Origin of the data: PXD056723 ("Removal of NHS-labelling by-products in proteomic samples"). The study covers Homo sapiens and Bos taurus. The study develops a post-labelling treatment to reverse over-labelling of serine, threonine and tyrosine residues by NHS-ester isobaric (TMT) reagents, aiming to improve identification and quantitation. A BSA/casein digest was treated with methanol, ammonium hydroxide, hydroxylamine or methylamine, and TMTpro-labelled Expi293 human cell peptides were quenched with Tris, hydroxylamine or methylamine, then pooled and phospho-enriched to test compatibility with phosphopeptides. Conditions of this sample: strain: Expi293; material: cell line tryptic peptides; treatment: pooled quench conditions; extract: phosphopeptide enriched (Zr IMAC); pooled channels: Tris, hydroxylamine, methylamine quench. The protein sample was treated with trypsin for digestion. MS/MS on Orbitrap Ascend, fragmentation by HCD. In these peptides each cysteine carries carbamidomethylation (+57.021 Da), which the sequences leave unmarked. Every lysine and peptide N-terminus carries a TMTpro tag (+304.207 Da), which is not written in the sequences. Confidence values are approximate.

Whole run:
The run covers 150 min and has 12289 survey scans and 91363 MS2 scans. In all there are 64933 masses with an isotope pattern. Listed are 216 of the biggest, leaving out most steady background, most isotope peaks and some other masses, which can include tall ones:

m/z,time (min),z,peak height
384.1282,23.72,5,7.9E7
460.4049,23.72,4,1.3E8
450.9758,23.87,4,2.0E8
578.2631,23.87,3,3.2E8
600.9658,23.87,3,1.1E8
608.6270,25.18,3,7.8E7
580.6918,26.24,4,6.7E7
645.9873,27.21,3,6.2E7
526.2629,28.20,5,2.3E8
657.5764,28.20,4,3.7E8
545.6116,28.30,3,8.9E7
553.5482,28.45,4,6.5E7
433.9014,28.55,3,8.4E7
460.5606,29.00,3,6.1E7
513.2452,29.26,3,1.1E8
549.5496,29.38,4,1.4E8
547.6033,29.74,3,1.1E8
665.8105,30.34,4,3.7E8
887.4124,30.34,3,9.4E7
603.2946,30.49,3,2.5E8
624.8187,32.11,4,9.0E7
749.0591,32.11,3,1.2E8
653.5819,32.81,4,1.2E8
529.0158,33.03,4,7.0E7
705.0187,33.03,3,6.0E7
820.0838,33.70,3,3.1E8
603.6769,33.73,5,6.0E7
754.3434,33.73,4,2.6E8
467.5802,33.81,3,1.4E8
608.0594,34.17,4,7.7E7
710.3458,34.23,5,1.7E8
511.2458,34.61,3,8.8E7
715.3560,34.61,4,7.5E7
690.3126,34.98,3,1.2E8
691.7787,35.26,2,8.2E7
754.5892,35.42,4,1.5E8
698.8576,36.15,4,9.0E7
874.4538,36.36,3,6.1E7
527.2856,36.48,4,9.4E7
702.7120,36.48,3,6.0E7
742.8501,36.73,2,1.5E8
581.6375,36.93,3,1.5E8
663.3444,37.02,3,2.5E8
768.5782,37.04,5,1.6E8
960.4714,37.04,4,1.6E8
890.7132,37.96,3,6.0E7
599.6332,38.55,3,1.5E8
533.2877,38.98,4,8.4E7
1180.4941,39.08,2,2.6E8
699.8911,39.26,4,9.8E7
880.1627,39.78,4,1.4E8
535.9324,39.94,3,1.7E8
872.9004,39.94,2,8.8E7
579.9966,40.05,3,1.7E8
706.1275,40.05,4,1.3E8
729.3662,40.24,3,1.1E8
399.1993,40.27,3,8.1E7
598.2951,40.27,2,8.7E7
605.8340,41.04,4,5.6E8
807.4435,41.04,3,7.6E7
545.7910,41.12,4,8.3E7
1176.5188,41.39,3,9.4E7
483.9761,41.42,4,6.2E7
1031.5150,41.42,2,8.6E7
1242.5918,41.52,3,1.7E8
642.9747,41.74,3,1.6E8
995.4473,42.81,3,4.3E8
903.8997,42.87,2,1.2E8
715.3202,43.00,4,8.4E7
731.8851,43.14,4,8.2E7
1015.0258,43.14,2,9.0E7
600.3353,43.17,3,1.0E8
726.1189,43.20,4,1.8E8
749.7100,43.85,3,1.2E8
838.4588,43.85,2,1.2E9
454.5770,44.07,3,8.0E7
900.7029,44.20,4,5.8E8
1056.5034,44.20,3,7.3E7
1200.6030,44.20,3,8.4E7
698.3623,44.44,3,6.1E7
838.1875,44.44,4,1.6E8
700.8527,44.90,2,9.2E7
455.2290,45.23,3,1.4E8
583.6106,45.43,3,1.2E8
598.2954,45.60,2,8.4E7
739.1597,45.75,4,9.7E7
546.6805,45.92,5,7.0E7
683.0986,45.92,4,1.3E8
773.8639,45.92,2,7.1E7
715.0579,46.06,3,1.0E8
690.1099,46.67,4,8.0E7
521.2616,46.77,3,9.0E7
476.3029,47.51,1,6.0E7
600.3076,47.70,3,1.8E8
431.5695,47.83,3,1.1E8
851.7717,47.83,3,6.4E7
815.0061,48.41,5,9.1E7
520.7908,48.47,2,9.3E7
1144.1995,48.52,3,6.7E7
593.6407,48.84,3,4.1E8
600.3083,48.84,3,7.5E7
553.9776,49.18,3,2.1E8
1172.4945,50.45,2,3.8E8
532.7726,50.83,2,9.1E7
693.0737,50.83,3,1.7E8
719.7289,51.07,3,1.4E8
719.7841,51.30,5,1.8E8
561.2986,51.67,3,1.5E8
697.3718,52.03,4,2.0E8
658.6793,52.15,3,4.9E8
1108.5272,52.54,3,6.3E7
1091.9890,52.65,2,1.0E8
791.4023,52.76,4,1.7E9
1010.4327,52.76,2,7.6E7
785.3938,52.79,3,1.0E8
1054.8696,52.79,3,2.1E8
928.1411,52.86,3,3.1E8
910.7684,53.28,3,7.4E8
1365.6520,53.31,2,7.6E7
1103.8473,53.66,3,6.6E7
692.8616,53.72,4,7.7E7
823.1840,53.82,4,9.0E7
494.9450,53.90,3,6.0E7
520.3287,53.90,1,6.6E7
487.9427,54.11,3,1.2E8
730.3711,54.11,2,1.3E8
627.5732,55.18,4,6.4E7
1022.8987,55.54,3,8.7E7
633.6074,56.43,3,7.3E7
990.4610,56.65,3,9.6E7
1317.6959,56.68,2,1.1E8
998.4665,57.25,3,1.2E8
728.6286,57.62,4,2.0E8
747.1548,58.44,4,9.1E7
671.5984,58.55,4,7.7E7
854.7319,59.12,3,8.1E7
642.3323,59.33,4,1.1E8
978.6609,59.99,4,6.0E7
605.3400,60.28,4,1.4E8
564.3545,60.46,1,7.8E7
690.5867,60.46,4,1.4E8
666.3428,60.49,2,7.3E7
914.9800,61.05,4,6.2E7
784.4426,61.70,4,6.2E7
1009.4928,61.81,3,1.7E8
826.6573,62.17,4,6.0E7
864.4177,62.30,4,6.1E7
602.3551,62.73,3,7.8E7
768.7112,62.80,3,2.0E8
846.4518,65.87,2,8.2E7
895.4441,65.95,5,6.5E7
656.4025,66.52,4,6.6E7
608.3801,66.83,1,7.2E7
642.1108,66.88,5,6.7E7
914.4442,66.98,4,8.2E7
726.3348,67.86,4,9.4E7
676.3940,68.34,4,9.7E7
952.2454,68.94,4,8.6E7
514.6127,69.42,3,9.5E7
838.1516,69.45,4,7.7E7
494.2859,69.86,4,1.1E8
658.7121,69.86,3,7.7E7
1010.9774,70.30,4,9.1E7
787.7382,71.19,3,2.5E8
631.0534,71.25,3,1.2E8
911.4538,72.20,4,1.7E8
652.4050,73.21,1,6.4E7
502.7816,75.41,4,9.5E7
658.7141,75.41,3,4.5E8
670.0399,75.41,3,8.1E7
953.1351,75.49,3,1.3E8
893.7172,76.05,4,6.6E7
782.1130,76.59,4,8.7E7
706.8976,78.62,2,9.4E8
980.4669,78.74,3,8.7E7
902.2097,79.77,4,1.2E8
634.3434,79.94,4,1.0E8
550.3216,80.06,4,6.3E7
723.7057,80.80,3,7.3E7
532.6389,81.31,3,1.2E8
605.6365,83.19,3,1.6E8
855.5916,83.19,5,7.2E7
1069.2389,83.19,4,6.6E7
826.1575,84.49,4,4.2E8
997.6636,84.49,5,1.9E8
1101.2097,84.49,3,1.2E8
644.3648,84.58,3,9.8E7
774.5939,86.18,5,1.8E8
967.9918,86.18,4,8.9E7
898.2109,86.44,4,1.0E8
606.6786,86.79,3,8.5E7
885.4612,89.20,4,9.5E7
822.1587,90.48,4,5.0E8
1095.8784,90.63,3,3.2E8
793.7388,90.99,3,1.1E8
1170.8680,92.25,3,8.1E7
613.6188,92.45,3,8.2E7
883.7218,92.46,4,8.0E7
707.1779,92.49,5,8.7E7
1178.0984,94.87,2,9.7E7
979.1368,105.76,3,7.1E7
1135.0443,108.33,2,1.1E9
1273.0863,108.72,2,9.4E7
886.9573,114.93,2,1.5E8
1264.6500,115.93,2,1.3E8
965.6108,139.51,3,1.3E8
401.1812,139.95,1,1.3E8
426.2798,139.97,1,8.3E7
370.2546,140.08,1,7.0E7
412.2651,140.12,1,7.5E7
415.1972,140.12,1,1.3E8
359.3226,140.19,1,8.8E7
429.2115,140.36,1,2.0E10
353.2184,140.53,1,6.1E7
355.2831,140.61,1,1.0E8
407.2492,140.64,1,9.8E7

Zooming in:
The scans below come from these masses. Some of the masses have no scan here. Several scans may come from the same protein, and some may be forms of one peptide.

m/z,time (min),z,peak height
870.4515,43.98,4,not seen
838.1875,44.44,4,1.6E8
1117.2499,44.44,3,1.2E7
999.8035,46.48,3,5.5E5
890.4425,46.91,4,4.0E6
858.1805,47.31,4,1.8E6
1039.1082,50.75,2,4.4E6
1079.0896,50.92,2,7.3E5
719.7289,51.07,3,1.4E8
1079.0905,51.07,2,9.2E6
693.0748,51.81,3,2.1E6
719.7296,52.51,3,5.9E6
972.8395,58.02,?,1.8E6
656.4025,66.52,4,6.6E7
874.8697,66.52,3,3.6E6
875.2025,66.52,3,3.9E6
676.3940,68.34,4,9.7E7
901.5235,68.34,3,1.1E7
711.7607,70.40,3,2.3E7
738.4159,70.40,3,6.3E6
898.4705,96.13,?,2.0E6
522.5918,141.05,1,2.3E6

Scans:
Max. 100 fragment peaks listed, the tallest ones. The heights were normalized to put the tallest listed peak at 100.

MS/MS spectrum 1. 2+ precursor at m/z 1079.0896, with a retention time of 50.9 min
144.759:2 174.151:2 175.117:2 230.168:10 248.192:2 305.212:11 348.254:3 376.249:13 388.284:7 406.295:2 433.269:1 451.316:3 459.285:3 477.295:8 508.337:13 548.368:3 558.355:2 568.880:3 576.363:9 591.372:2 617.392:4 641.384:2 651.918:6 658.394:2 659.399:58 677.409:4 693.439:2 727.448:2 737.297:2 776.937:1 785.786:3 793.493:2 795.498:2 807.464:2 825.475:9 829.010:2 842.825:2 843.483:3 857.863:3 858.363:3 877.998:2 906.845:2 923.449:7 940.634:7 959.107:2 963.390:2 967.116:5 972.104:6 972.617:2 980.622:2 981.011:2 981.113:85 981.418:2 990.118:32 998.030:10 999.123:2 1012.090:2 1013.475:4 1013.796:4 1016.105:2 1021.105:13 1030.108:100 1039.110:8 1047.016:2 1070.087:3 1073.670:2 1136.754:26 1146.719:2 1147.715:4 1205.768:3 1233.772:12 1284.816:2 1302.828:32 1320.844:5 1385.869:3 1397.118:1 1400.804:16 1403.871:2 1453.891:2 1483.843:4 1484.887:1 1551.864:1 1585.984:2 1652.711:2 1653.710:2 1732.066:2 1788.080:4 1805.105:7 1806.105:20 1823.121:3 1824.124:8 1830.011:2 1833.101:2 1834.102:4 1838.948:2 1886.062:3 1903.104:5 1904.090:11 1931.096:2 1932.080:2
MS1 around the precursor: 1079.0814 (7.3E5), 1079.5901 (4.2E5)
Match: ATVT[Phospho]PS[Phospho]PVKGK
Reliability: very high
Source protein: Nuclear ubiquitous casein and cyclin-dependent kinase substrate 1 (NUCKS1, Q9H1E3)
Annotated peaks: tag ion (305.212) | a(1)+ (348.254) | b(1)+ (376.249) | y(1)+ (451.316) | b(2)-H2O+ (459.285) | b(2)+ (477.295) | y(2)+ (508.337) | a(3)+ (548.368) | b(3)-H2O+ (558.355) | y(5)++ (568.880) | b(3)+ (576.363) | y(7)-H3PO4++ (651.918) | b(4)-H3PO4+ (659.399) | b(6)-H3PO4+ (923.449) | y(3)+ (940.634) | parent-H3PO4++ (1030.108) | parent-H2O++ (1070.087) | y(5)+ (1136.754) | y(6)-H3PO4+ (1205.768) | y(7)-H3PO4+ (1302.828) | y(7)+ (1400.804) | y(8)-H3PO4+ (1483.843) | b(9)-H3PO4+ (1551.864)

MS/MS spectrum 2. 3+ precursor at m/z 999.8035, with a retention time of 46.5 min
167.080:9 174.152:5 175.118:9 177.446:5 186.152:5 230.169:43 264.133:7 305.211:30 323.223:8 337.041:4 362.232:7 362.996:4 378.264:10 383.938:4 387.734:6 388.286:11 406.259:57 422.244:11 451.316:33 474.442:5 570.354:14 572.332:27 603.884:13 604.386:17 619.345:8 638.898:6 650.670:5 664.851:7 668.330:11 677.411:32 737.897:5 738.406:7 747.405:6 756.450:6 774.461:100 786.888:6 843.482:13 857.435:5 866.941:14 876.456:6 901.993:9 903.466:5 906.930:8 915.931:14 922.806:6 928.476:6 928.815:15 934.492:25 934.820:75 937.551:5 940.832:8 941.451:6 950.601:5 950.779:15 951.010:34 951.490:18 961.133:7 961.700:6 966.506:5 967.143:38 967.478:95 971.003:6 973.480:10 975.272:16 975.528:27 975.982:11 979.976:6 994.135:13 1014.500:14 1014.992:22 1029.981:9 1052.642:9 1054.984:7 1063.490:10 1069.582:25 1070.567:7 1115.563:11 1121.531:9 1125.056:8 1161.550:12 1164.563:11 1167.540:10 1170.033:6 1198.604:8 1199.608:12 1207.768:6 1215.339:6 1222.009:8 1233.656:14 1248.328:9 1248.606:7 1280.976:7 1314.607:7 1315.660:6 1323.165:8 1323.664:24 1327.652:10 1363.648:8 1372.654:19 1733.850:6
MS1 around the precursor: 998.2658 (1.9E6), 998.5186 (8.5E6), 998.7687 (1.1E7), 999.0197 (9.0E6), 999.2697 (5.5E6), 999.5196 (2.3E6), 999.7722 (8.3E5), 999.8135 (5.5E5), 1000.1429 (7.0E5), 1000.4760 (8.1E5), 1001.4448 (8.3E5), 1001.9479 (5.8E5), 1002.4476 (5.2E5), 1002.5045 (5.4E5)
Match: TPS[Phospho]PKEEDEEPES[Phospho]PPEK
Reliability: very high
Source protein: Nuclear ubiquitous casein and cyclin-dependent kinase substrate 1 (NUCKS1, Q9H1E3)
Annotated peaks: tag ion (305.211) | a(1)+ (378.264) | y(4)++ (387.734) | b(1)+ (406.259) | y(5)-H3PO4++ (422.244) | y(1)+ (451.316) | b(3)-H3PO4+ (572.332) | b(6)++ (664.851) | y(3)+ (677.411) | b(8)-H3PO4++ (737.897) | y(4)-H2O+ (756.450) | y(4)+ (774.461) | b(8)++ (786.888) | y(5)-H3PO4+ (843.482) | b(10)-H3PO4++ (866.941) | int. PKEED (903.466) | b(10)-H2O++ (906.930) | b(10)++ (915.931) | y(5)+ (941.451) | parent-H3PO4+++ (967.143) | parent-H3PO4+++ isotope (967.478) | b(12)-H3PO4++ (979.976) | parent-NH3+++ (994.135) | b(13)-H3PO4++ (1063.490) | y(7)-H3PO4+ (1069.582) | y(14)-H3PO4++ (1115.563) | y(14)++ (1164.563) | y(7)+ (1167.540) | y(8)-H3PO4+ (1198.604) | y(9)-H3PO4+ (1327.652)

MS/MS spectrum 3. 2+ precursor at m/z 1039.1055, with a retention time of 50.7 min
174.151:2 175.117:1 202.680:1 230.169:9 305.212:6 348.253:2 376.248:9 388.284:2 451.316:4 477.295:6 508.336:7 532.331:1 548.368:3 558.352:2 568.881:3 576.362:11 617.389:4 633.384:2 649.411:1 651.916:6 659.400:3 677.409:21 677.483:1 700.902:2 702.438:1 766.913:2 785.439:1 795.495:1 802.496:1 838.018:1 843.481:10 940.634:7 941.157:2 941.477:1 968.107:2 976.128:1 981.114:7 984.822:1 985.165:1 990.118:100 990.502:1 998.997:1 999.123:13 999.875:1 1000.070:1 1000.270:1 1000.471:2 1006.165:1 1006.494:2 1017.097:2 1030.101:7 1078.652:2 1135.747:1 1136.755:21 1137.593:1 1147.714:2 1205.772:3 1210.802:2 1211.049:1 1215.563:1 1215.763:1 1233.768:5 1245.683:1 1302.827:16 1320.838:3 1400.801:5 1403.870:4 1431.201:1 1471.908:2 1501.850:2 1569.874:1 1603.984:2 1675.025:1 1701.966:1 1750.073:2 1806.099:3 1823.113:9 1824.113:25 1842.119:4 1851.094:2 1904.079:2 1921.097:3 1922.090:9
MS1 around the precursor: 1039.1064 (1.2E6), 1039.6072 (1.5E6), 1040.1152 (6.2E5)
Against scan 1, this peptide measures about 79.97 Da lighter. The peaks in common include scan 1's b(2)+, b(3)+, y(1)+, y(2)+, y(3)+, y(5)+, y(5)++ and y(7)+.
Match: ATVTPS[Phospho]PVKGK
Reliability: very high
Source protein: Nuclear ubiquitous casein and cyclin-dependent kinase substrate 1 (NUCKS1, Q9H1E3)
Annotated peaks: tag ion (305.212) | a(1)+ (348.253) | b(1)+ (376.248) | y(1)+ (451.316) | b(2)+ (477.295) | y(2)+ (508.336) | a(3)+ (548.368) | b(3)-H2O+ (558.352) | y(5)++ (568.881) | b(3)+ (576.362) | a(4)+ (649.411) | y(7)-H3PO4++ (651.916) | b(4)-H2O+ (659.400) | b(4)+ (677.409) | y(7)++ (700.902) | y(8)-H3PO4++ (702.438) | b(9)++ (785.439) | y(10)-H3PO4++ (802.496) | b(6)-H3PO4+ (843.481) | y(3)+ (940.634) | parent-H3PO4++ (990.118) | parent-H2O++ (1030.101) | y(5)+ (1136.755) | y(6)-H3PO4+ (1205.772) | y(7)-H3PO4+ (1302.827) | y(7)+ (1400.801) | y(8)-H3PO4+ (1403.870) | b(9)-H3PO4+ (1471.908) | y(8)+ (1501.850) | b(9)+ (1569.874) | y(10)-H3PO4+ (1603.984) | y(10)+ (1701.966)

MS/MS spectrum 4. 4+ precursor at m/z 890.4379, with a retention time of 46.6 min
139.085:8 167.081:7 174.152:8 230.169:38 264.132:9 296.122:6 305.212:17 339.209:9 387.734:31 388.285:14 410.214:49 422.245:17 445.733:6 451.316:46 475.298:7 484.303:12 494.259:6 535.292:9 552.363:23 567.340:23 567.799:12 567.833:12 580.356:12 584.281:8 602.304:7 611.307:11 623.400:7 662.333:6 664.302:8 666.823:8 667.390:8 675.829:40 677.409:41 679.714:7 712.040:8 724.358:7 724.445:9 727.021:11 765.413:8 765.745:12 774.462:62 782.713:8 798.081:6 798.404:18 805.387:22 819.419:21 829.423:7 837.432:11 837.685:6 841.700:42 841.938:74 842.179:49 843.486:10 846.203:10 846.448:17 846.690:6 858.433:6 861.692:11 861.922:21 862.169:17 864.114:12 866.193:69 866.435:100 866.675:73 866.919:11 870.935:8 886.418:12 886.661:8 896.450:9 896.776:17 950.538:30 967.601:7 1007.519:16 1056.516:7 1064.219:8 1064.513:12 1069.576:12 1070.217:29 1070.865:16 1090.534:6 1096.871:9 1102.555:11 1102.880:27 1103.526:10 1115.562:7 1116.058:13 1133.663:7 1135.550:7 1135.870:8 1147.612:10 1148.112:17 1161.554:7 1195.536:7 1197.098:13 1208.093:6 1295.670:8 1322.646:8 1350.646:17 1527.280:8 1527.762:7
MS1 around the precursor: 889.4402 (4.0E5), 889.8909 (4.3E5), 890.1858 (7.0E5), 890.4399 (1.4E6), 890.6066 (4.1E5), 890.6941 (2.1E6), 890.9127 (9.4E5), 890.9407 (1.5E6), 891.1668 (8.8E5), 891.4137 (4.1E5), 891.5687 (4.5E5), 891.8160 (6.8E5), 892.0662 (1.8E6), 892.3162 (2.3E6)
Against scan 2, this peptide measures about 561.33 Da heavier. Shared peaks include scan 2's y(1)+, y(3)+, y(4)+ and y(4)++. Shifted by that mass: that scan's b(1)+ to 967.601 (b(3)+ here).
Match: EKTPS[Phospho]PKEEDEEPES[Phospho]PPEK
Reliability: high
Source protein: Nuclear ubiquitous casein and cyclin-dependent kinase substrate 1 (NUCKS1, Q9H1E3)
Annotated peaks: tag ion (305.212) | y(3)++ (339.209) | y(4)++ (387.734) | y(5)-H3PO4++ (422.245) | y(1)+ (451.316) | b(3)-H2O++ (475.298) | b(3)++ (484.303) | y(7)-H3PO4++ (535.292) | b(5)-H3PO4++ (567.340) | y(2)+ (580.356) | y(7)++ (584.281) | y(3)+ (677.409) | b(10)+++ (712.040) | y(4)+ (774.462) | int. KTPS[Phospho] (798.404) | y(5)-H3PO4+ (843.486) | b(3)+ (967.601) | y(7)-H3PO4+ (1069.576) | y(14)-H3PO4++ (1115.562) | y(14)-H3PO4++ isotope (1116.058) | b(5)-H3PO4+ (1133.663) | b(12)-H3PO4++ (1147.612) | b(12)-H3PO4++ isotope (1148.112)

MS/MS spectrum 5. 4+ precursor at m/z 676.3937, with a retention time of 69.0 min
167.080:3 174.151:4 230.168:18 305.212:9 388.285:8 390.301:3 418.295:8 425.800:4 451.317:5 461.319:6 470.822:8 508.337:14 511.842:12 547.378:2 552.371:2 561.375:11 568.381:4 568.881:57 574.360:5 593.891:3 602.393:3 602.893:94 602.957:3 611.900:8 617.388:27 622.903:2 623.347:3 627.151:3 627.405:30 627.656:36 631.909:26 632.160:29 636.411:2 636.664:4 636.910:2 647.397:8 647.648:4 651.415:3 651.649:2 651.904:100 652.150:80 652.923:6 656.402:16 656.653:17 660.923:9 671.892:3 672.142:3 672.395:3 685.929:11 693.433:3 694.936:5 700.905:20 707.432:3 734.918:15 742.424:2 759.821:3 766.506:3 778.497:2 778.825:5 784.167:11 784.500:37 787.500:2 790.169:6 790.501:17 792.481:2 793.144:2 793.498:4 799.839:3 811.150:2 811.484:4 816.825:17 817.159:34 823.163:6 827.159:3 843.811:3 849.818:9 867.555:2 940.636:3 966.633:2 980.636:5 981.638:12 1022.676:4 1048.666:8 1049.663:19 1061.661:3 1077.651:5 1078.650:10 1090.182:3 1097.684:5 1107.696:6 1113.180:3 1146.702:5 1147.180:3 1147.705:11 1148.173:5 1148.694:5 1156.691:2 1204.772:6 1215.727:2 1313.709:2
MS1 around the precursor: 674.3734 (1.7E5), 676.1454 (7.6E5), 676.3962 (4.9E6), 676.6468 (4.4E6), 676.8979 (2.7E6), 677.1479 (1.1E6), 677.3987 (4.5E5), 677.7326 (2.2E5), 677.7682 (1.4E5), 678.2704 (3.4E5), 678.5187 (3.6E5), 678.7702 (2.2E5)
Against scan 1, this peptide measures about 545.38 Da heavier. Shared peaks include scan 1's y(1)+, y(2)+, y(3)+ and y(5)++. Shifted by that mass: scan 1's b(2)+ to 1022.676 (b(4)+ here).
Match: LKATVT[Phospho]PS[Phospho]PVKGK
Reliability: very high
Source protein: Nuclear ubiquitous casein and cyclin-dependent kinase substrate 1 (NUCKS1, Q9H1E3)
Annotated peaks: tag ion (305.212) | a(1)+ (390.301) | b(1)+ (418.295) | b(2)++ (425.800) | y(1)+ (451.317) | b(3)++ (461.319) | y(3)++ (470.822) | y(2)+ (508.337) | b(4)++ (511.842) | b(5)-H2O++ (552.371) | b(5)++ (561.375) | y(5)++ (568.881) | b(6)-H3PO4++ (602.893) | b(7)-H3PO4++ (651.415) | parent-H3PO4++++ (651.904) | parent-H3PO4++++ isotope (652.150) | parent-H2O++++ (671.892) | parent-NH3++++ (672.142) | parent-NH3++++ isotope (672.395) | y(7)++ (700.905) | b(8)-H3PO4++ (734.918) | y(8)-H3PO4++ (742.424) | y(3)+ (940.636) | b(4)+ (1022.676) | b(6)-H3PO4+ (1204.772)

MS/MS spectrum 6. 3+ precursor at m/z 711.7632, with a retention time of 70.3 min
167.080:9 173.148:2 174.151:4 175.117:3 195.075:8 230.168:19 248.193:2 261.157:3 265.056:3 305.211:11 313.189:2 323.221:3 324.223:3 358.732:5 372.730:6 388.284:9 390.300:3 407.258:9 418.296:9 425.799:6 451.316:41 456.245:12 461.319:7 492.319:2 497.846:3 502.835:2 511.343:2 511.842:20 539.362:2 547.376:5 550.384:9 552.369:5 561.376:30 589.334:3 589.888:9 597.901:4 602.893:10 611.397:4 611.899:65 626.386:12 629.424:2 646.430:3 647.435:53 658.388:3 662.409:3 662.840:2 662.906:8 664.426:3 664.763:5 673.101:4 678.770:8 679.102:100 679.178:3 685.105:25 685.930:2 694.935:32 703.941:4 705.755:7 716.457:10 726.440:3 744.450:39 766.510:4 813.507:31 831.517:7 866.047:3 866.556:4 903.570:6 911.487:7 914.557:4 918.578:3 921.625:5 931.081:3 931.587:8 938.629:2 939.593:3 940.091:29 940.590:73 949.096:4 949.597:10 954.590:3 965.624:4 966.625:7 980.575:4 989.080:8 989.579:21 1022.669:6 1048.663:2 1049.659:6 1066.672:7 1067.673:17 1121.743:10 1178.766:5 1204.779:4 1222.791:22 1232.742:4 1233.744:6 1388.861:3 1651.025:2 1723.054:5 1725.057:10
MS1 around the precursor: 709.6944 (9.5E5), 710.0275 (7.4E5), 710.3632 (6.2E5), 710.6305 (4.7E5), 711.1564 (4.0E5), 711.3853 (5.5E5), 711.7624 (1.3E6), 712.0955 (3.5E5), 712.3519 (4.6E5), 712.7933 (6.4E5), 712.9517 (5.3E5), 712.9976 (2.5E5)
Relative to scan 5, this peptide measures about 569.28 Da lighter. The peaks in common include that scan's b(1)+, b(2)++, b(3)++, b(4)+, b(4)++, b(5)++ and y(1)+.
Match: LKATVTPS[Phospho]PVK
Reliability: very high
Source protein: Nuclear ubiquitous casein and cyclin-dependent kinase substrate 1 (NUCKS1, Q9H1E3)
Annotated peaks: int. PS[Phospho] (265.056) | tag ion (305.211) | y(3)++ (324.223) | y(4)-H3PO4++ (358.732) | a(1)+ (390.300) | y(5)-H3PO4++ (407.258) | b(1)+ (418.296) | b(2)++ (425.799) | y(1)+ (451.316) | y(5)++ (456.245) | b(3)++ (461.319) | b(4)-H2O++ (502.835) | b(4)++ (511.842) | y(2)+ (550.384) | b(5)-H2O++ (552.369) | b(5)++ (561.376) | b(6)-H2O++ (602.893) | b(6)++ (611.899) | y(3)-H2O+ (629.424) | y(3)+ (647.435) | parent-H3PO4+++ (679.102) | b(8)-H3PO4++ (694.935) | parent-H2O+++ (705.755) | y(4)-H3PO4+ (716.457) | y(5)-H3PO4+ (813.507) | y(5)+ (911.487) | y(6)-H3PO4+ (914.557) | b(3)+ (921.625) | b(4)+ (1022.669) | b(5)+ (1121.743) | b(6)-H2O+ (1204.779) | b(6)+ (1222.791) | b(8)-H3PO4+ (1388.861)

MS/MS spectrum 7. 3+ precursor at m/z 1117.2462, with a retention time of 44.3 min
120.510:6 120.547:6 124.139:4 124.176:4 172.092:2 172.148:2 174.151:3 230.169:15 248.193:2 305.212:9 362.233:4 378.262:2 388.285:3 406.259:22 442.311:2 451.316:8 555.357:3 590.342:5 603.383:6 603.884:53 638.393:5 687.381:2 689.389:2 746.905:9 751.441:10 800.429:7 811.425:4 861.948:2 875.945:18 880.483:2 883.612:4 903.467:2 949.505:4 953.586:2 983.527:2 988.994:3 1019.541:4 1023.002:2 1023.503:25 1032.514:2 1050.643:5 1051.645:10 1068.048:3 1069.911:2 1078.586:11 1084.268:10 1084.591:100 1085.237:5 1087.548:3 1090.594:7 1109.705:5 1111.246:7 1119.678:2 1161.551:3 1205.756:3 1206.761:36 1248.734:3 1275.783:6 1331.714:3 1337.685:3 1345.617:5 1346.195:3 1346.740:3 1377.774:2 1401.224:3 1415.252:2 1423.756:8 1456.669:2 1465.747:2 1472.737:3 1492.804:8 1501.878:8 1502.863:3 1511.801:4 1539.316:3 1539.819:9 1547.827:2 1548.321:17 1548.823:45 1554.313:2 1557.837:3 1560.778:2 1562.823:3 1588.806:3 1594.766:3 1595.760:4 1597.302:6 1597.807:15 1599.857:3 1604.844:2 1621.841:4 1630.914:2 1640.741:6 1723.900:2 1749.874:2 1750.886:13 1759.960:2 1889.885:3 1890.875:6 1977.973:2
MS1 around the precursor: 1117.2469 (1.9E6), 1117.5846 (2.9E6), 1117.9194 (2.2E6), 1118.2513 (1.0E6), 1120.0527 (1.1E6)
Match: TPSPKEEDEEPES[Phospho]PPEKK
Reliability: very high
Source protein: Nuclear ubiquitous casein and cyclin-dependent kinase substrate 1 (NUCKS1, Q9H1E3)
Annotated peaks: tag ion (305.212) | a(1)+ (378.262) | b(1)+ (406.259) | y(2)++ (442.311) | y(1)+ (451.316) | y(4)++ (555.357) | b(3)+ (590.342) | y(5)++ (603.884) | y(6)-H3PO4++ (638.393) | y(6)++ (687.381) | b(7)++ (689.389) | b(8)++ (746.905) | y(8)-H3PO4++ (751.441) | y(8)++ (800.429) | b(9)++ (811.425) | b(10)++ (875.945) | y(10)-H3PO4++ (880.483) | y(2)+ (883.612) | int. PKEED (903.467) | b(12)++ (988.994) | b(13)-H3PO4++ (1023.503) | int. PKEEDE (1032.514) | parent-H3PO4+++ (1084.591) | y(4)+ (1109.705) | parent-H2O+++ (1111.246) | y(5)+ (1206.761) | b(6)+ (1248.734) | y(6)-H3PO4+ (1275.783) | y(15)-H3PO4++ (1331.714) | b(7)+ (1377.774) | b(17)-H3PO4++ (1401.224) | y(17)-H3PO4++ (1423.756) | y(17)++ (1472.737) | b(8)+ (1492.804) | y(8)-H3PO4+ (1501.878) | y(8)+ (1599.857) | b(9)+ (1621.841) | y(9)-H3PO4+ (1630.914) | b(10)+ (1750.886) | y(10)-H3PO4+ (1759.960)

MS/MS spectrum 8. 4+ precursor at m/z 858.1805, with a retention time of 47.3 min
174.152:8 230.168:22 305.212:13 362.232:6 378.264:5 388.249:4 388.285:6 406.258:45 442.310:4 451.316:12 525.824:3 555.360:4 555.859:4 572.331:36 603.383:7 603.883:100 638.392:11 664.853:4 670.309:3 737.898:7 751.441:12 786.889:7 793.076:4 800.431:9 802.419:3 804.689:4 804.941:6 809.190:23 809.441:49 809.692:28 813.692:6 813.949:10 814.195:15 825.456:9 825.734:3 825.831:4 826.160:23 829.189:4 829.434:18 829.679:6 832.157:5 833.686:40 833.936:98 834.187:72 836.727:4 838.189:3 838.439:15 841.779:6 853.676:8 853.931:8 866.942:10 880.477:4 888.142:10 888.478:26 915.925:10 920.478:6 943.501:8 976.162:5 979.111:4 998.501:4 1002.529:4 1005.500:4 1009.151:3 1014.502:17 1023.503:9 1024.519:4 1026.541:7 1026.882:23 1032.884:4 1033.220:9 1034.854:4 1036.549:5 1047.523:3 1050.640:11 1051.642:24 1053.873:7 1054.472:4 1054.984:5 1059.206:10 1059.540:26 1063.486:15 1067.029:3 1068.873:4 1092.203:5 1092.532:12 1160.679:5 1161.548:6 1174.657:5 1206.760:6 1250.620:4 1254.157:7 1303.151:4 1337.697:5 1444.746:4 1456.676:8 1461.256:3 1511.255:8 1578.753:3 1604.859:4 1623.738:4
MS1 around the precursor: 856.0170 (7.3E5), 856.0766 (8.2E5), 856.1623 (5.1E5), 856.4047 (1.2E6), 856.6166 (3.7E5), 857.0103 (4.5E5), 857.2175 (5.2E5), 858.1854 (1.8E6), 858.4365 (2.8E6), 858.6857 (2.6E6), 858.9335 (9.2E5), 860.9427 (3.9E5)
Against scan 7, the neutral mass is about 79.98 Da heavier. The peaks in common include that scan's b(1)+, y(1)+, y(2)++, y(4)++, y(5)+, y(5)++ and y(8)++. Shifted by that mass, divided by the ion's charge: scan 7's b(3)+ to 670.309, b(8)++ to 786.889, b(10)++ to 915.925.
Match: TPS[Phospho]PKEEDEEPES[Phospho]PPEKK
Reliability: very high
Source protein: Nuclear ubiquitous casein and cyclin-dependent kinase substrate 1 (NUCKS1, Q9H1E3)
Annotated peaks: tag ion (305.212) | a(1)+ (378.264) | b(1)+ (406.258) | y(2)++ (442.310) | y(1)+ (451.316) | y(4)++ (555.360) | y(4)++ isotope (555.859) | b(3)-H3PO4+ (572.331) | y(5)++ (603.883) | y(6)-H3PO4++ (638.392) | b(6)++ (664.853) | b(3)+ (670.309) | b(8)-H3PO4++ (737.898) | y(8)-H3PO4++ (751.441) | b(8)++ (786.889) | y(8)++ (800.431) | b(9)-H3PO4++ (802.419) | parent-H3PO4++++ (833.686) | parent-H3PO4++++ isotope (833.936) | parent-H3PO4++++ 2nd isotope (834.187) | parent-H2O++++ (853.676) | parent-NH3++++ (853.931) | b(10)-H3PO4++ (866.942) | y(10)-H3PO4++ (880.477) | b(10)++ (915.925) | b(13)-H3PO4++ (1063.486) | y(13)-H3PO4++ (1067.029) | y(5)+ (1206.760)

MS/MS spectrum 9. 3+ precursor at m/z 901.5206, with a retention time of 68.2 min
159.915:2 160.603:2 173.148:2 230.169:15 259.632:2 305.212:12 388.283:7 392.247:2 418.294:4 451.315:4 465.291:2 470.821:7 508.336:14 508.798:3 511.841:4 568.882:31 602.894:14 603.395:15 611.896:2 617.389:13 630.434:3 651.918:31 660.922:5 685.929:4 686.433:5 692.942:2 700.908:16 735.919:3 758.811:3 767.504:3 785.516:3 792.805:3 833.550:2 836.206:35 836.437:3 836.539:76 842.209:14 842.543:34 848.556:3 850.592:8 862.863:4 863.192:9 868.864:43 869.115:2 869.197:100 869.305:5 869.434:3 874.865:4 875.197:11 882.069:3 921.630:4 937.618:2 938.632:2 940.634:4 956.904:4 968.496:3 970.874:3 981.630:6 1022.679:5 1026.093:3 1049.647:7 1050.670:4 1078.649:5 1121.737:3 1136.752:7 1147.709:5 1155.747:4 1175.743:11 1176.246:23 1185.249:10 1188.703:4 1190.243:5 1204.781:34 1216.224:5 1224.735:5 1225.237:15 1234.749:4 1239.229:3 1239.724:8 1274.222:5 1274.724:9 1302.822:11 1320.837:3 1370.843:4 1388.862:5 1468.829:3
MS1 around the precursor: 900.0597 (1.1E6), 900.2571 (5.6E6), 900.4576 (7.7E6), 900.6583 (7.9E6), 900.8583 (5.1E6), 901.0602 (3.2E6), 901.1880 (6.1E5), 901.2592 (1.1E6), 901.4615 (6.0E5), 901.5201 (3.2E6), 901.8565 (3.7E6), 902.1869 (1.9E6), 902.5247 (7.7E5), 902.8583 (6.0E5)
The same neutral mass as scan 5, at another charge. The peaks in common include that scan's b(4)+, b(4)++, y(1)+, y(2)+, y(3)+, y(3)++, y(5)++ and y(7)++.
Match: LKATVT[Phospho]PS[Phospho]PVKGK
Reliability: very high
Source protein: Nuclear ubiquitous casein and cyclin-dependent kinase substrate 1 (NUCKS1, Q9H1E3)
Annotated peaks: tag ion (305.212) | b(1)+ (418.294) | y(1)+ (451.315) | y(3)++ (470.821) | y(2)+ (508.336) | b(4)++ (511.841) | y(5)++ (568.882) | b(6)-H3PO4++ (602.894) | y(6)-H3PO4++ (603.395) | y(7)-H3PO4++ (651.918) | y(7)++ (700.908) | b(2)+ (850.592) | parent-H3PO4+++ (868.864) | parent-H3PO4+++ isotope (869.197) | b(3)+ (921.630) | y(3)+ (940.634) | b(4)+ (1022.679) | b(5)+ (1121.737) | y(5)+ (1136.752) | b(6)-H3PO4+ (1204.781) | y(7)-H3PO4+ (1302.822) | b(8)-H3PO4+ (1468.829)

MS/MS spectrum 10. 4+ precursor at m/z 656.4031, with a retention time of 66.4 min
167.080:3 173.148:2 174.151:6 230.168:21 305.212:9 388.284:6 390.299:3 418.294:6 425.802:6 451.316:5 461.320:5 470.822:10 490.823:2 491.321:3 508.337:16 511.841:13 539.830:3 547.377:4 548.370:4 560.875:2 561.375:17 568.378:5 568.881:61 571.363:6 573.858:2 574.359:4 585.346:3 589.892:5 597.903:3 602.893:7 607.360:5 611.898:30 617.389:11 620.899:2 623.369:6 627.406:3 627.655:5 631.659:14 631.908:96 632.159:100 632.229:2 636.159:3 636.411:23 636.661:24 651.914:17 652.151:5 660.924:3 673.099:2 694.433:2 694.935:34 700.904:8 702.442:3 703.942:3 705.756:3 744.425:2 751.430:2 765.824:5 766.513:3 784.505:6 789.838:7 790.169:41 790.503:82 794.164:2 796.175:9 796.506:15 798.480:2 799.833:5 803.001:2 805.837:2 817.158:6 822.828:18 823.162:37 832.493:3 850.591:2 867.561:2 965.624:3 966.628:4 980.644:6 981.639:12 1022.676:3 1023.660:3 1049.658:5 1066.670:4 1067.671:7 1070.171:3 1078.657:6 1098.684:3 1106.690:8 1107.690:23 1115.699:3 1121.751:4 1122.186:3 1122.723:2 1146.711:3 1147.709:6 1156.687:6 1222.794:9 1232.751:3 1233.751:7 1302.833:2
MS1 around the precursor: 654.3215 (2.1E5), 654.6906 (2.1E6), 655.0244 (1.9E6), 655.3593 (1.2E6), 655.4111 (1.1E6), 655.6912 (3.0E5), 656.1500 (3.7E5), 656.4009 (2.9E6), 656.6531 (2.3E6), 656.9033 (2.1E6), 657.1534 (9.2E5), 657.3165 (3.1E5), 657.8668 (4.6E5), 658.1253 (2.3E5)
Against scan 9, this peptide measures about 79.96 Da lighter. The peaks in common include scan 9's b(4)+, b(4)++, b(5)+, y(1)+, y(2)+, y(3)++, y(5)++ and y(7)++.
Match: LKATVTPS[Phospho]PVKGK
Reliability: very high
Source protein: Nuclear ubiquitous casein and cyclin-dependent kinase substrate 1 (NUCKS1, Q9H1E3)
Annotated peaks: tag ion (305.212) | a(1)+ (390.299) | b(1)+ (418.294) | b(2)++ (425.802) | y(1)+ (451.316) | b(3)++ (461.320) | y(3)++ (470.822) | y(2)+ (508.337) | b(4)++ (511.841) | b(5)++ (561.375) | y(5)++ (568.881) | b(6)-H2O++ (602.893) | b(6)++ (611.898) | parent-H3PO4++++ (631.908) | parent-H3PO4++++ isotope (632.159) | b(7)-NH3++ (651.914) | parent-NH3++++ (652.151) | b(8)-H3PO4++ (694.935) | y(7)++ (700.904) | y(8)-H3PO4++ (702.442) | b(11)+++ (705.756) | y(8)++ (751.430) | b(2)+ (850.591) | b(4)+ (1022.676) | b(5)+ (1121.751) | b(6)+ (1222.794)

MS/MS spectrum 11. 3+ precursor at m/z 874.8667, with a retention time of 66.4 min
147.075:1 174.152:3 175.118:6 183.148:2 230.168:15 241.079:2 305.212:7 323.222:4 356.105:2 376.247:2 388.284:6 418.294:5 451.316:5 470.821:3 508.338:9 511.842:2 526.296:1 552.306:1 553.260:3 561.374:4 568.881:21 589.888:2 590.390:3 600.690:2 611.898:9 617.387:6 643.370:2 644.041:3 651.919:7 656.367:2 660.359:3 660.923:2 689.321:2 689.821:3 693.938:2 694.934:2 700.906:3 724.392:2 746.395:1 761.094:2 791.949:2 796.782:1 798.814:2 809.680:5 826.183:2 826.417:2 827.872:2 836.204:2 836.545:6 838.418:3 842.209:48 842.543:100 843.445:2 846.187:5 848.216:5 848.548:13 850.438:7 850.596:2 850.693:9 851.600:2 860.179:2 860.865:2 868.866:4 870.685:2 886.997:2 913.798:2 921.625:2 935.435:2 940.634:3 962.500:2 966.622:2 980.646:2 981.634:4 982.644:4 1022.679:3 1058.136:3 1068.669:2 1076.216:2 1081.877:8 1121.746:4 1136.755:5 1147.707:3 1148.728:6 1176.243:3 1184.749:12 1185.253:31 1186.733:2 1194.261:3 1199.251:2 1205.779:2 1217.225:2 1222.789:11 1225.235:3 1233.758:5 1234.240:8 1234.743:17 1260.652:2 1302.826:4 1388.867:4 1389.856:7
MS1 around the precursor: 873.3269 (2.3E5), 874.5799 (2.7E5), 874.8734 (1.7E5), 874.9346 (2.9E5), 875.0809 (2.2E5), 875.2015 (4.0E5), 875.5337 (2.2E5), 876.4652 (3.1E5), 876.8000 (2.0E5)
Same neutral mass as scan 10, in a different charge state and at about the same time. The peaks in common include scan 10's b(5)++, b(6)+, b(6)++, y(1)+, y(2)+, y(3)++, y(5)++ and y(7)++.
Match: LKATVTPS[Phospho]PVKGK
Reliability: very high
Source protein: Nuclear ubiquitous casein and cyclin-dependent kinase substrate 1 (NUCKS1, Q9H1E3)
Annotated peaks: tag ion (305.212) | b(1)+ (418.294) | y(1)+ (451.316) | y(3)++ (470.821) | y(2)+ (508.338) | b(4)++ (511.842) | b(5)++ (561.374) | y(5)++ (568.881) | b(6)++ (611.898) | y(6)-H2O++ (643.370) | b(8)-H3PO4++ (694.934) | y(7)++ (700.906) | parent-H3PO4+++ (842.209) | parent-H3PO4+++ isotope (842.543) | b(2)+ (850.596) | b(2)+ isotope (851.600) | parent-H2O+++ (868.866) | y(11)++ (886.997) | b(3)+ (921.625) | y(3)+ (940.634) | b(4)+ (1022.679) | b(11)++ (1058.136) | b(5)+ (1121.746) | y(5)+ (1136.755) | b(6)+ (1222.789) | b(7)-NH3+ (1302.826) | b(8)-H3PO4+ (1388.867)

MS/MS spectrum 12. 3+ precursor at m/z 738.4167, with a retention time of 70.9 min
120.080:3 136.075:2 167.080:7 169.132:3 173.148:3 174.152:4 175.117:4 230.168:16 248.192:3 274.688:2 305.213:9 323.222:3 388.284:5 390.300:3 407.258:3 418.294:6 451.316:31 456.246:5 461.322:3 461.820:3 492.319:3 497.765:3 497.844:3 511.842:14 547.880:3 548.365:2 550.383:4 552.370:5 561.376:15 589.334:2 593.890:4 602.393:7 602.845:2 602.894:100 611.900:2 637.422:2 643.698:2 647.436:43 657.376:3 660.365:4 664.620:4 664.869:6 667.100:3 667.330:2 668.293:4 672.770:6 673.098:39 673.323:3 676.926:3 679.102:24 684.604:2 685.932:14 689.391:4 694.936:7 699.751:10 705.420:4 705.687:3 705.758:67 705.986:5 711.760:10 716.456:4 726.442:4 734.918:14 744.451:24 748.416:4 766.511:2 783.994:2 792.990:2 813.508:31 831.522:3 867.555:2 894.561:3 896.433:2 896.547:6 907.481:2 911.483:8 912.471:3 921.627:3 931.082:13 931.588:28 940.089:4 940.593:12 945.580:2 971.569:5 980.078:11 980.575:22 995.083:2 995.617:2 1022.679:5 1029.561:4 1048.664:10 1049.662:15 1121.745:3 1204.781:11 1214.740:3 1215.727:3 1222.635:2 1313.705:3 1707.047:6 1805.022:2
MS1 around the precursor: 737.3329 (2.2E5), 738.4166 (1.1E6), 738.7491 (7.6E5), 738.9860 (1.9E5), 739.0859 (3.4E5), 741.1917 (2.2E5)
Against scan 6, the neutral mass is about 79.96 Da heavier. The peaks in common include that scan's b(4)++, b(5)+, b(5)++, y(1)+, y(2)+, y(3)+, y(5)+ and y(5)++.
Match: LKATVT[Phospho]PS[Phospho]PVK
Reliability: very high
Source protein: Nuclear ubiquitous casein and cyclin-dependent kinase substrate 1 (NUCKS1, Q9H1E3)
Annotated peaks: tag ion (305.213) | a(1)+ (390.300) | y(5)-H3PO4++ (407.258) | b(1)+ (418.294) | y(1)+ (451.316) | y(5)++ (456.246) | b(3)++ (461.322) | b(3)++ isotope (461.820) | y(6)-H3PO4++ (497.765) | b(4)++ (511.842) | y(2)+ (550.383) | b(5)-H2O++ (552.370) | b(5)++ (561.376) | b(6)-H3PO4++ (602.894) | y(3)+ (647.436) | y(9)-H2O++ (673.323) | parent-H3PO4+++ (705.758) | y(4)-H3PO4+ (716.456) | b(8)-H3PO4++ (734.918) | y(5)-H3PO4+ (813.508) | y(5)+ (911.483) | b(3)+ (921.627) | b(4)+ (1022.679) | b(5)+ (1121.745) | b(6)-H3PO4+ (1204.781)

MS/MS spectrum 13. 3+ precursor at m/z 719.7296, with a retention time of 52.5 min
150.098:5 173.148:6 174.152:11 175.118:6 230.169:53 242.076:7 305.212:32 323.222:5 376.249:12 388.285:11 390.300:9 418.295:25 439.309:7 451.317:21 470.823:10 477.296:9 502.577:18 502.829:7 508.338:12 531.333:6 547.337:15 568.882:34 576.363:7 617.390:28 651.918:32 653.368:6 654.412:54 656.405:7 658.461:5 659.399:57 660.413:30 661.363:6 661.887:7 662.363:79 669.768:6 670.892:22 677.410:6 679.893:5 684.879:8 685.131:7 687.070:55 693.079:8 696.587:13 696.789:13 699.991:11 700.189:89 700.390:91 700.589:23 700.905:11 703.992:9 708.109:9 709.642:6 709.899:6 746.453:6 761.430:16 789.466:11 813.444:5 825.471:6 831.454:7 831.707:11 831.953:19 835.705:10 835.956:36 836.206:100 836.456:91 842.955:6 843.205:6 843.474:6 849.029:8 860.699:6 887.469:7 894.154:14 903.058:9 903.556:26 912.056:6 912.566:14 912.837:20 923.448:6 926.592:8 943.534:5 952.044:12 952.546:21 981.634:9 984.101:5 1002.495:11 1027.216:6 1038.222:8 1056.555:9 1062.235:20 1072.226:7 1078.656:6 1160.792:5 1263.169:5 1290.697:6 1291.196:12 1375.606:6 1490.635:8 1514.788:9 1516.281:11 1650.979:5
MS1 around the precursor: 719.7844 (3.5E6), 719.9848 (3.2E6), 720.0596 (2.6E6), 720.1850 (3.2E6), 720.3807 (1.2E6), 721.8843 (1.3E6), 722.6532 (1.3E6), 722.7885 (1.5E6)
Same neutral mass as scan 1, at another charge, but 2 min later. Recurring here: scan 1's b(1)+, b(2)+, b(3)+, y(1)+, y(2)+ and y(5)++.
Match: ATVT[Phospho]PS[Phospho]PVKGK
Reliability: very high
Source protein: Nuclear ubiquitous casein and cyclin-dependent kinase substrate 1 (NUCKS1, Q9H1E3)
Annotated peaks: tag ion (305.212) | b(1)+ (376.249) | y(1)+ (451.317) | y(3)++ (470.823) | b(2)+ (477.296) | y(2)+ (508.338) | y(5)++ (568.882) | b(3)+ (576.363) | y(7)-H3PO4++ (651.918) | b(4)-H3PO4+ (659.399) | parent-H3PO4+++ (687.070) | y(7)++ (700.905) | b(6)-H3PO4+ (923.448)

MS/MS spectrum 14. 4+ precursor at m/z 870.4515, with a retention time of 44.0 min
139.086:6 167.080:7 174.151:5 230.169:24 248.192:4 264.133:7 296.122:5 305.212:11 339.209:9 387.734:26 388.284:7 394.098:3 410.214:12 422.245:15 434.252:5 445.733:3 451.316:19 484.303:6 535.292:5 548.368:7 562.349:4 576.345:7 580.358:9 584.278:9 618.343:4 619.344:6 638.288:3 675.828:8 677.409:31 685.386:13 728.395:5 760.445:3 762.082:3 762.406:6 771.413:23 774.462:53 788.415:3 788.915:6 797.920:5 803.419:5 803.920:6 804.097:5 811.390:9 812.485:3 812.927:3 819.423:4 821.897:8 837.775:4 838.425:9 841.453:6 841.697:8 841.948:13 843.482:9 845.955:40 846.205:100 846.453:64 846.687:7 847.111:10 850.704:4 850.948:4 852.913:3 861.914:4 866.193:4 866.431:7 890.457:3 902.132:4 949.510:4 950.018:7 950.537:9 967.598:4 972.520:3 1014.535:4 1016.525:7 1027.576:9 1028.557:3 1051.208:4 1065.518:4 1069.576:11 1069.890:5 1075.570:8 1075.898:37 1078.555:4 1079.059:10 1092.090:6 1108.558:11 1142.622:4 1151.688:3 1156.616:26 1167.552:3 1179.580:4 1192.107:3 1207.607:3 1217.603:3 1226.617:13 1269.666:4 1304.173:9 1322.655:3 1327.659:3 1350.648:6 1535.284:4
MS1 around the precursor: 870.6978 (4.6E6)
Relative to scan 4, the neutral mass is about 79.95 Da lighter. Shared peaks include scan 4's b(3)++, y(1)+, y(2)+, y(3)+, y(3)++, y(4)+, y(4)++ and y(7)++. Moved by the same mass, divided by the ion's charge: scan 4's b(10)+++ to 685.386.
Match: EKTPSPKEEDEEPES[Phospho]PPEK
Reliability: very high
Source protein: Nuclear ubiquitous casein and cyclin-dependent kinase substrate 1 (NUCKS1, Q9H1E3)
Annotated peaks: tag ion (305.212) | y(3)++ (339.209) | y(4)++ (387.734) | int. PES[Phospho] (394.098) | y(5)-H3PO4++ (422.245) | b(1)+ (434.252) | y(1)+ (451.316) | b(3)++ (484.303) | y(7)-H3PO4++ (535.292) | y(2)-H2O+ (562.349) | b(5)++ (576.345) | y(2)+ (580.358) | y(7)++ (584.278) | y(3)+ (677.409) | b(10)+++ (685.386) | b(11)+++ (728.395) | b(12)+++ (771.413) | y(4)+ (774.462) | y(5)-H3PO4+ (843.482) | parent-H3PO4++++ (845.955) | parent-H3PO4++++ isotope (846.205) | parent-H3PO4++++ 2nd isotope (846.453) | parent-NH3++++ (866.193) | b(3)+ (967.598) | y(6)-H3PO4+ (972.520) | b(10)++ (1027.576) | y(7)-H3PO4+ (1069.576) | b(11)++ (1092.090) | b(5)+ (1151.688) | b(12)++ (1156.616) | y(7)+ (1167.552) | y(16)-H3PO4++ (1207.607) | b(14)++ (1269.666) | b(15)-H3PO4++ (1304.173) | y(9)-H3PO4+ (1327.659)

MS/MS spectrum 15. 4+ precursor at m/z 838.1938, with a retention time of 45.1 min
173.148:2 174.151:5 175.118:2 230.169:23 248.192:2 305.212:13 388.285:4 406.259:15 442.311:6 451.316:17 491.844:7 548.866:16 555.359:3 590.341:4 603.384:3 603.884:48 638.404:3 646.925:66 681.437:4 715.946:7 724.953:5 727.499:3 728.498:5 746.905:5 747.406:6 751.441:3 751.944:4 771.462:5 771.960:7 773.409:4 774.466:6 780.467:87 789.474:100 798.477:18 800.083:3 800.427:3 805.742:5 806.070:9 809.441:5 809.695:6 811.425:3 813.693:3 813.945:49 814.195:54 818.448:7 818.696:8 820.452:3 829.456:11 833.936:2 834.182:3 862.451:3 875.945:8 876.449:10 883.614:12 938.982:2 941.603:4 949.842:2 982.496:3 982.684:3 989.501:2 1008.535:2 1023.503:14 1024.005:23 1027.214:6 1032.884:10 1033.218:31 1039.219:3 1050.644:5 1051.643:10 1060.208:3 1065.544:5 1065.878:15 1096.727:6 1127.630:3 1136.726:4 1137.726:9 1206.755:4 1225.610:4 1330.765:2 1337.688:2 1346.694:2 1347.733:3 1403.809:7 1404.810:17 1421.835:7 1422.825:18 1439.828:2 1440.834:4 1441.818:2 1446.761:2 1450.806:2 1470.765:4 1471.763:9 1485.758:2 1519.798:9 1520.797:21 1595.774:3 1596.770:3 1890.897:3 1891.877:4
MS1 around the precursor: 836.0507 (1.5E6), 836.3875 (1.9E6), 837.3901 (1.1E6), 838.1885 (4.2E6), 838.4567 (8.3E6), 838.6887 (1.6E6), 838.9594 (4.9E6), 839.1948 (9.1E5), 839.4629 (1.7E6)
The same neutral mass as scan 7, at another charge. Recurring here: scan 7's b(10)++, y(1)+, y(2)+, y(2)++, y(4)++, y(5)+, y(5)++ and y(8)++.
Match: TPSPKEEDEEPES[Phospho]PPEKK
Reliability: very high
Source protein: Nuclear ubiquitous casein and cyclin-dependent kinase substrate 1 (NUCKS1, Q9H1E3)
Annotated peaks: tag ion (305.212) | b(1)+ (406.259) | y(2)++ (442.311) | y(1)+ (451.316) | y(4)++ (555.359) | b(3)+ (590.341) | y(5)++ (603.884) | b(8)++ (746.905) | b(8)++ isotope (747.406) | y(8)-H3PO4++ (751.441) | y(8)-H3PO4++ isotope (751.944) | y(8)++ (800.427) | b(9)++ (811.425) | parent-H3PO4++++ (813.693) | parent-NH3++++ (833.936) | parent-NH3++++ isotope (834.182) | b(10)++ (875.945) | b(10)++ isotope (876.449) | y(2)+ (883.614) | b(13)-H3PO4++ (1023.503) | b(13)-H3PO4++ isotope (1024.005) | y(5)+ (1206.755) | y(7)-H3PO4+ (1404.810)

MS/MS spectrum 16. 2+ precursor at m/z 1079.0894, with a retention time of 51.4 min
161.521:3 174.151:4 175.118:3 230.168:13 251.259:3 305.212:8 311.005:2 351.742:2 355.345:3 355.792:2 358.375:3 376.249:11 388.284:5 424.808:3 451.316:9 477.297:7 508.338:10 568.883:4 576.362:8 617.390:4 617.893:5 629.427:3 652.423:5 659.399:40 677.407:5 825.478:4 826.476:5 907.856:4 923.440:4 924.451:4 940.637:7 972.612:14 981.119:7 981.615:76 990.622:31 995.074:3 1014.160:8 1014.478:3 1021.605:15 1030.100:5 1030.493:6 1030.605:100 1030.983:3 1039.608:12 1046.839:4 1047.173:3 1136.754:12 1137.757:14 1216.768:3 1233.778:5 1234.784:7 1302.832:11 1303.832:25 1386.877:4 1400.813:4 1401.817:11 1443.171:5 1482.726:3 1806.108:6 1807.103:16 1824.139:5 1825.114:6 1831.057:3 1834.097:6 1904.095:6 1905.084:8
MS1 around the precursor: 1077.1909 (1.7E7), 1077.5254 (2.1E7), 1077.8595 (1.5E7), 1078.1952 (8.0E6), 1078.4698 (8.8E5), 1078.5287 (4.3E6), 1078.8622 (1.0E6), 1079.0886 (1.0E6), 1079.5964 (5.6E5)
Same precursor as scan 1 and at about the same time. Shared peaks include that scan's b(2)+, b(3)+, y(1)+, y(2)+, y(3)+, y(5)+, y(5)++ and y(7)+.
Match: ATVT[Phospho]PS[Phospho]PVKGK
Reliability: very high
Source protein: Nuclear ubiquitous casein and cyclin-dependent kinase substrate 1 (NUCKS1, Q9H1E3)
Annotated peaks: tag ion (305.212) | b(1)+ (376.249) | y(1)+ (451.316) | b(2)+ (477.297) | y(2)+ (508.338) | y(5)++ (568.883) | b(3)+ (576.362) | int. PVK (629.427) | b(4)-H3PO4+ (659.399) | b(6)-H3PO4+ (923.440) | b(6)-H3PO4+ isotope (924.451) | y(3)+ (940.637) | parent-H3PO4++ (1030.100) | y(5)+ (1136.754) | y(5)+ isotope (1137.757) | y(7)-H3PO4+ (1302.832) | y(7)+ (1400.813)

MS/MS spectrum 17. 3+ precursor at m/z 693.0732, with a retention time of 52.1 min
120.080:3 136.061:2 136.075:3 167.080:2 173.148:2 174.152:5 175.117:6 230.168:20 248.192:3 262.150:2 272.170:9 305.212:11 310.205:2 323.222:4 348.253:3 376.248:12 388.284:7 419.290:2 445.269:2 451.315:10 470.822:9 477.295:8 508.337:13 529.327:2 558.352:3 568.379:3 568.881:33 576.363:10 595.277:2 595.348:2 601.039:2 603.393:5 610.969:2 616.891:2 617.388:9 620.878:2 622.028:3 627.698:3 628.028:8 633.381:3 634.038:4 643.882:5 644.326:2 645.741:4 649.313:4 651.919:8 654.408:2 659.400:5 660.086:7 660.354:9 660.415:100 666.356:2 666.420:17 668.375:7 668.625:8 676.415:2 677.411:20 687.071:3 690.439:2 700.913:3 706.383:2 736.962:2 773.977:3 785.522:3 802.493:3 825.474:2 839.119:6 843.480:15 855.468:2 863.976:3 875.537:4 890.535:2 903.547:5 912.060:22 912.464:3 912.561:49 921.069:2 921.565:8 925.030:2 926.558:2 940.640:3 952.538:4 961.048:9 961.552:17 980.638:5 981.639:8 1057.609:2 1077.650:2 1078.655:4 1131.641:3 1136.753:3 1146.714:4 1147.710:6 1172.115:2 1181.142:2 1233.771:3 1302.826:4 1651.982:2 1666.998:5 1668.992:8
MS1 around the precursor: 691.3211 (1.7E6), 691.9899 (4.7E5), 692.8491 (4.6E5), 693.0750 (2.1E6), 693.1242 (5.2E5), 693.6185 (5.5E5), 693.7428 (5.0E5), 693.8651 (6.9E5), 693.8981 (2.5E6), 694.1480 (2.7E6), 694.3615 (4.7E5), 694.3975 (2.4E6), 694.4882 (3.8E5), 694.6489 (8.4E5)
The same neutral mass as scan 3, in a different charge state. Shared peaks include that scan's b(3)+, b(4)+, y(1)+, y(2)+, y(3)+, y(5)+, y(5)++ and y(7)++.
Match: ATVTPS[Phospho]PVKGK
Reliability: very high
Source protein: Nuclear ubiquitous casein and cyclin-dependent kinase substrate 1 (NUCKS1, Q9H1E3)
Annotated peaks: tag ion (305.212) | a(1)+ (348.253) | b(1)+ (376.248) | y(1)+ (451.315) | y(3)++ (470.822) | b(2)+ (477.295) | y(2)+ (508.337) | b(3)-H2O+ (558.352) | y(5)++ (568.881) | b(3)+ (576.363) | y(6)-H3PO4++ (603.393) | y(7)-H3PO4++ (651.919) | b(4)-H2O+ (659.400) | parent-H3PO4+++ (660.415) | b(4)+ (677.411) | parent-H2O+++ (687.071) | y(7)++ (700.913) | y(10)-H3PO4++ (802.493) | b(6)-H3PO4+ (843.480) | y(3)+ (940.640) | y(5)+ (1136.753) | y(7)-H3PO4+ (1302.826)

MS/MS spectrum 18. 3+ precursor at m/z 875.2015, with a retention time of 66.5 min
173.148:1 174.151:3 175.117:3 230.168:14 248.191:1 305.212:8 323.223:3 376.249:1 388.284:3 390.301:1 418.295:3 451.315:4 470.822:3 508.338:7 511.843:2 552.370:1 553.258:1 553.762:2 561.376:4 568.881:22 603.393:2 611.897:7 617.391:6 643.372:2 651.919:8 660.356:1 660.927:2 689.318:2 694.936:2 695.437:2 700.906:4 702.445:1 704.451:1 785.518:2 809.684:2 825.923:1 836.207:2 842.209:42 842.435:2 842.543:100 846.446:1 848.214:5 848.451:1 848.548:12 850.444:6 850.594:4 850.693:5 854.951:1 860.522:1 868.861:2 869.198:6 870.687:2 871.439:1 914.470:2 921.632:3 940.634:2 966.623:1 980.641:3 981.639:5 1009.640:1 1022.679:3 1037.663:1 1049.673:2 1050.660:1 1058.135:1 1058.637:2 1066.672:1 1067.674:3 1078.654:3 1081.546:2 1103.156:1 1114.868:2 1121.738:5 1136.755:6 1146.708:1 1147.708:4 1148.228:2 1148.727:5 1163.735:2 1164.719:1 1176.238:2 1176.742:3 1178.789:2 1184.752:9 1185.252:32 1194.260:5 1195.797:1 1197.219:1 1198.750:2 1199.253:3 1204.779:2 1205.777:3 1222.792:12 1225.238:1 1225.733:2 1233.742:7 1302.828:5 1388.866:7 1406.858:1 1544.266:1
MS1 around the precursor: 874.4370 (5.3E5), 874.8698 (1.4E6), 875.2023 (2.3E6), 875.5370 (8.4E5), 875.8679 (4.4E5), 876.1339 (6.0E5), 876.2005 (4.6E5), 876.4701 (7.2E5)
Match: LKATVTPS[Phospho]PVKGK with an M+1 precursor
Reliability: very high
Source protein: Nuclear ubiquitous casein and cyclin-dependent kinase substrate 1 (NUCKS1, Q9H1E3)
Annotated peaks: tag ion (305.212) | a(1)+ (390.301) | b(1)+ (418.295) | y(1)+ (451.315) | y(3)++ (470.822) | y(2)+ (508.338) | b(4)++ (511.843) | b(5)-H2O++ (552.370) | b(5)++ (561.376) | y(5)++ (568.881) | b(6)++ (611.897) | y(6)-H2O++ (643.372) | b(8)-H3PO4++ (694.936) | b(8)-H3PO4++ isotope (695.437) | y(7)++ (700.906) | y(8)-H3PO4++ (702.445) | parent-H3PO4+++ (842.209) | parent-H3PO4+++ isotope (842.543) | b(2)+ (850.594) | parent-H2O+++ (868.861) | parent-NH3+++ (869.198) | b(3)+ (921.632) | y(3)+ (940.634) | b(4)+ (1022.679) | b(12)-H3PO4++ (1037.663) | b(11)++ (1058.135) | b(11)++ isotope (1058.637) | y(12)++ (1103.156) | b(5)+ (1121.738) | y(5)+ (1136.755) | b(6)-H2O+ (1204.779) | b(6)-H2O+ isotope (1205.777) | b(6)+ (1222.792) | b(7)-NH3+ (1302.828) | b(8)-H3PO4+ (1388.866)

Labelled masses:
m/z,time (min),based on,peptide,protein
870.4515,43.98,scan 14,EKTPSPKEEDEEPES[Phospho]PPEK,NUCKS1
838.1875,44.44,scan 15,TPSPKEEDEEPES[Phospho]PPEKK,NUCKS1
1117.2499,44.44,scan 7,TPSPKEEDEEPES[Phospho]PPEKK,NUCKS1
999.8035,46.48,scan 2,TPS[Phospho]PKEEDEEPES[Phospho]PPEK,NUCKS1
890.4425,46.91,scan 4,EKTPS[Phospho]PKEEDEEPES[Phospho]PPEK,NUCKS1
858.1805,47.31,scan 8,TPS[Phospho]PKEEDEEPES[Phospho]PPEKK,NUCKS1
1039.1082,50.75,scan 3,ATVTPS[Phospho]PVKGK,NUCKS1
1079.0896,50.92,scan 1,ATVT[Phospho]PS[Phospho]PVKGK,NUCKS1
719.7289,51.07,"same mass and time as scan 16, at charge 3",ATVT[Phospho]PS[Phospho]PVKGK,NUCKS1
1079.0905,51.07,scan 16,ATVT[Phospho]PS[Phospho]PVKGK,NUCKS1
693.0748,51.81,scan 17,ATVTPS[Phospho]PVKGK,NUCKS1
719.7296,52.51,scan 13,ATVT[Phospho]PS[Phospho]PVKGK,NUCKS1
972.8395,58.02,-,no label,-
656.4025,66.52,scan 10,LKATVTPS[Phospho]PVKGK,NUCKS1
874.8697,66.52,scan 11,LKATVTPS[Phospho]PVKGK,NUCKS1
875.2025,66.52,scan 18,LKATVTPS[Phospho]PVKGK with an M+1 precursor,NUCKS1
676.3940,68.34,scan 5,LKATVT[Phospho]PS[Phospho]PVKGK,NUCKS1
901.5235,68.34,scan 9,LKATVT[Phospho]PS[Phospho]PVKGK,NUCKS1
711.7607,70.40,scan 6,LKATVTPS[Phospho]PVK,NUCKS1
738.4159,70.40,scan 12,LKATVT[Phospho]PS[Phospho]PVK,NUCKS1
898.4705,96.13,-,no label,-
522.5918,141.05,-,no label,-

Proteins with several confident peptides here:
- Scans 1, 2, 3, 4, 5, 6, 7, 8, 9, 10, 11, 12, 13, 14, 15, 16, 17 and 18: 6 peptides of Nuclear ubiquitous casein and cyclin-dependent kinase substrate 1 (NUCKS1, Q9H1E3). These scans cover residues 174-186 and 200-219 of its 243 residues.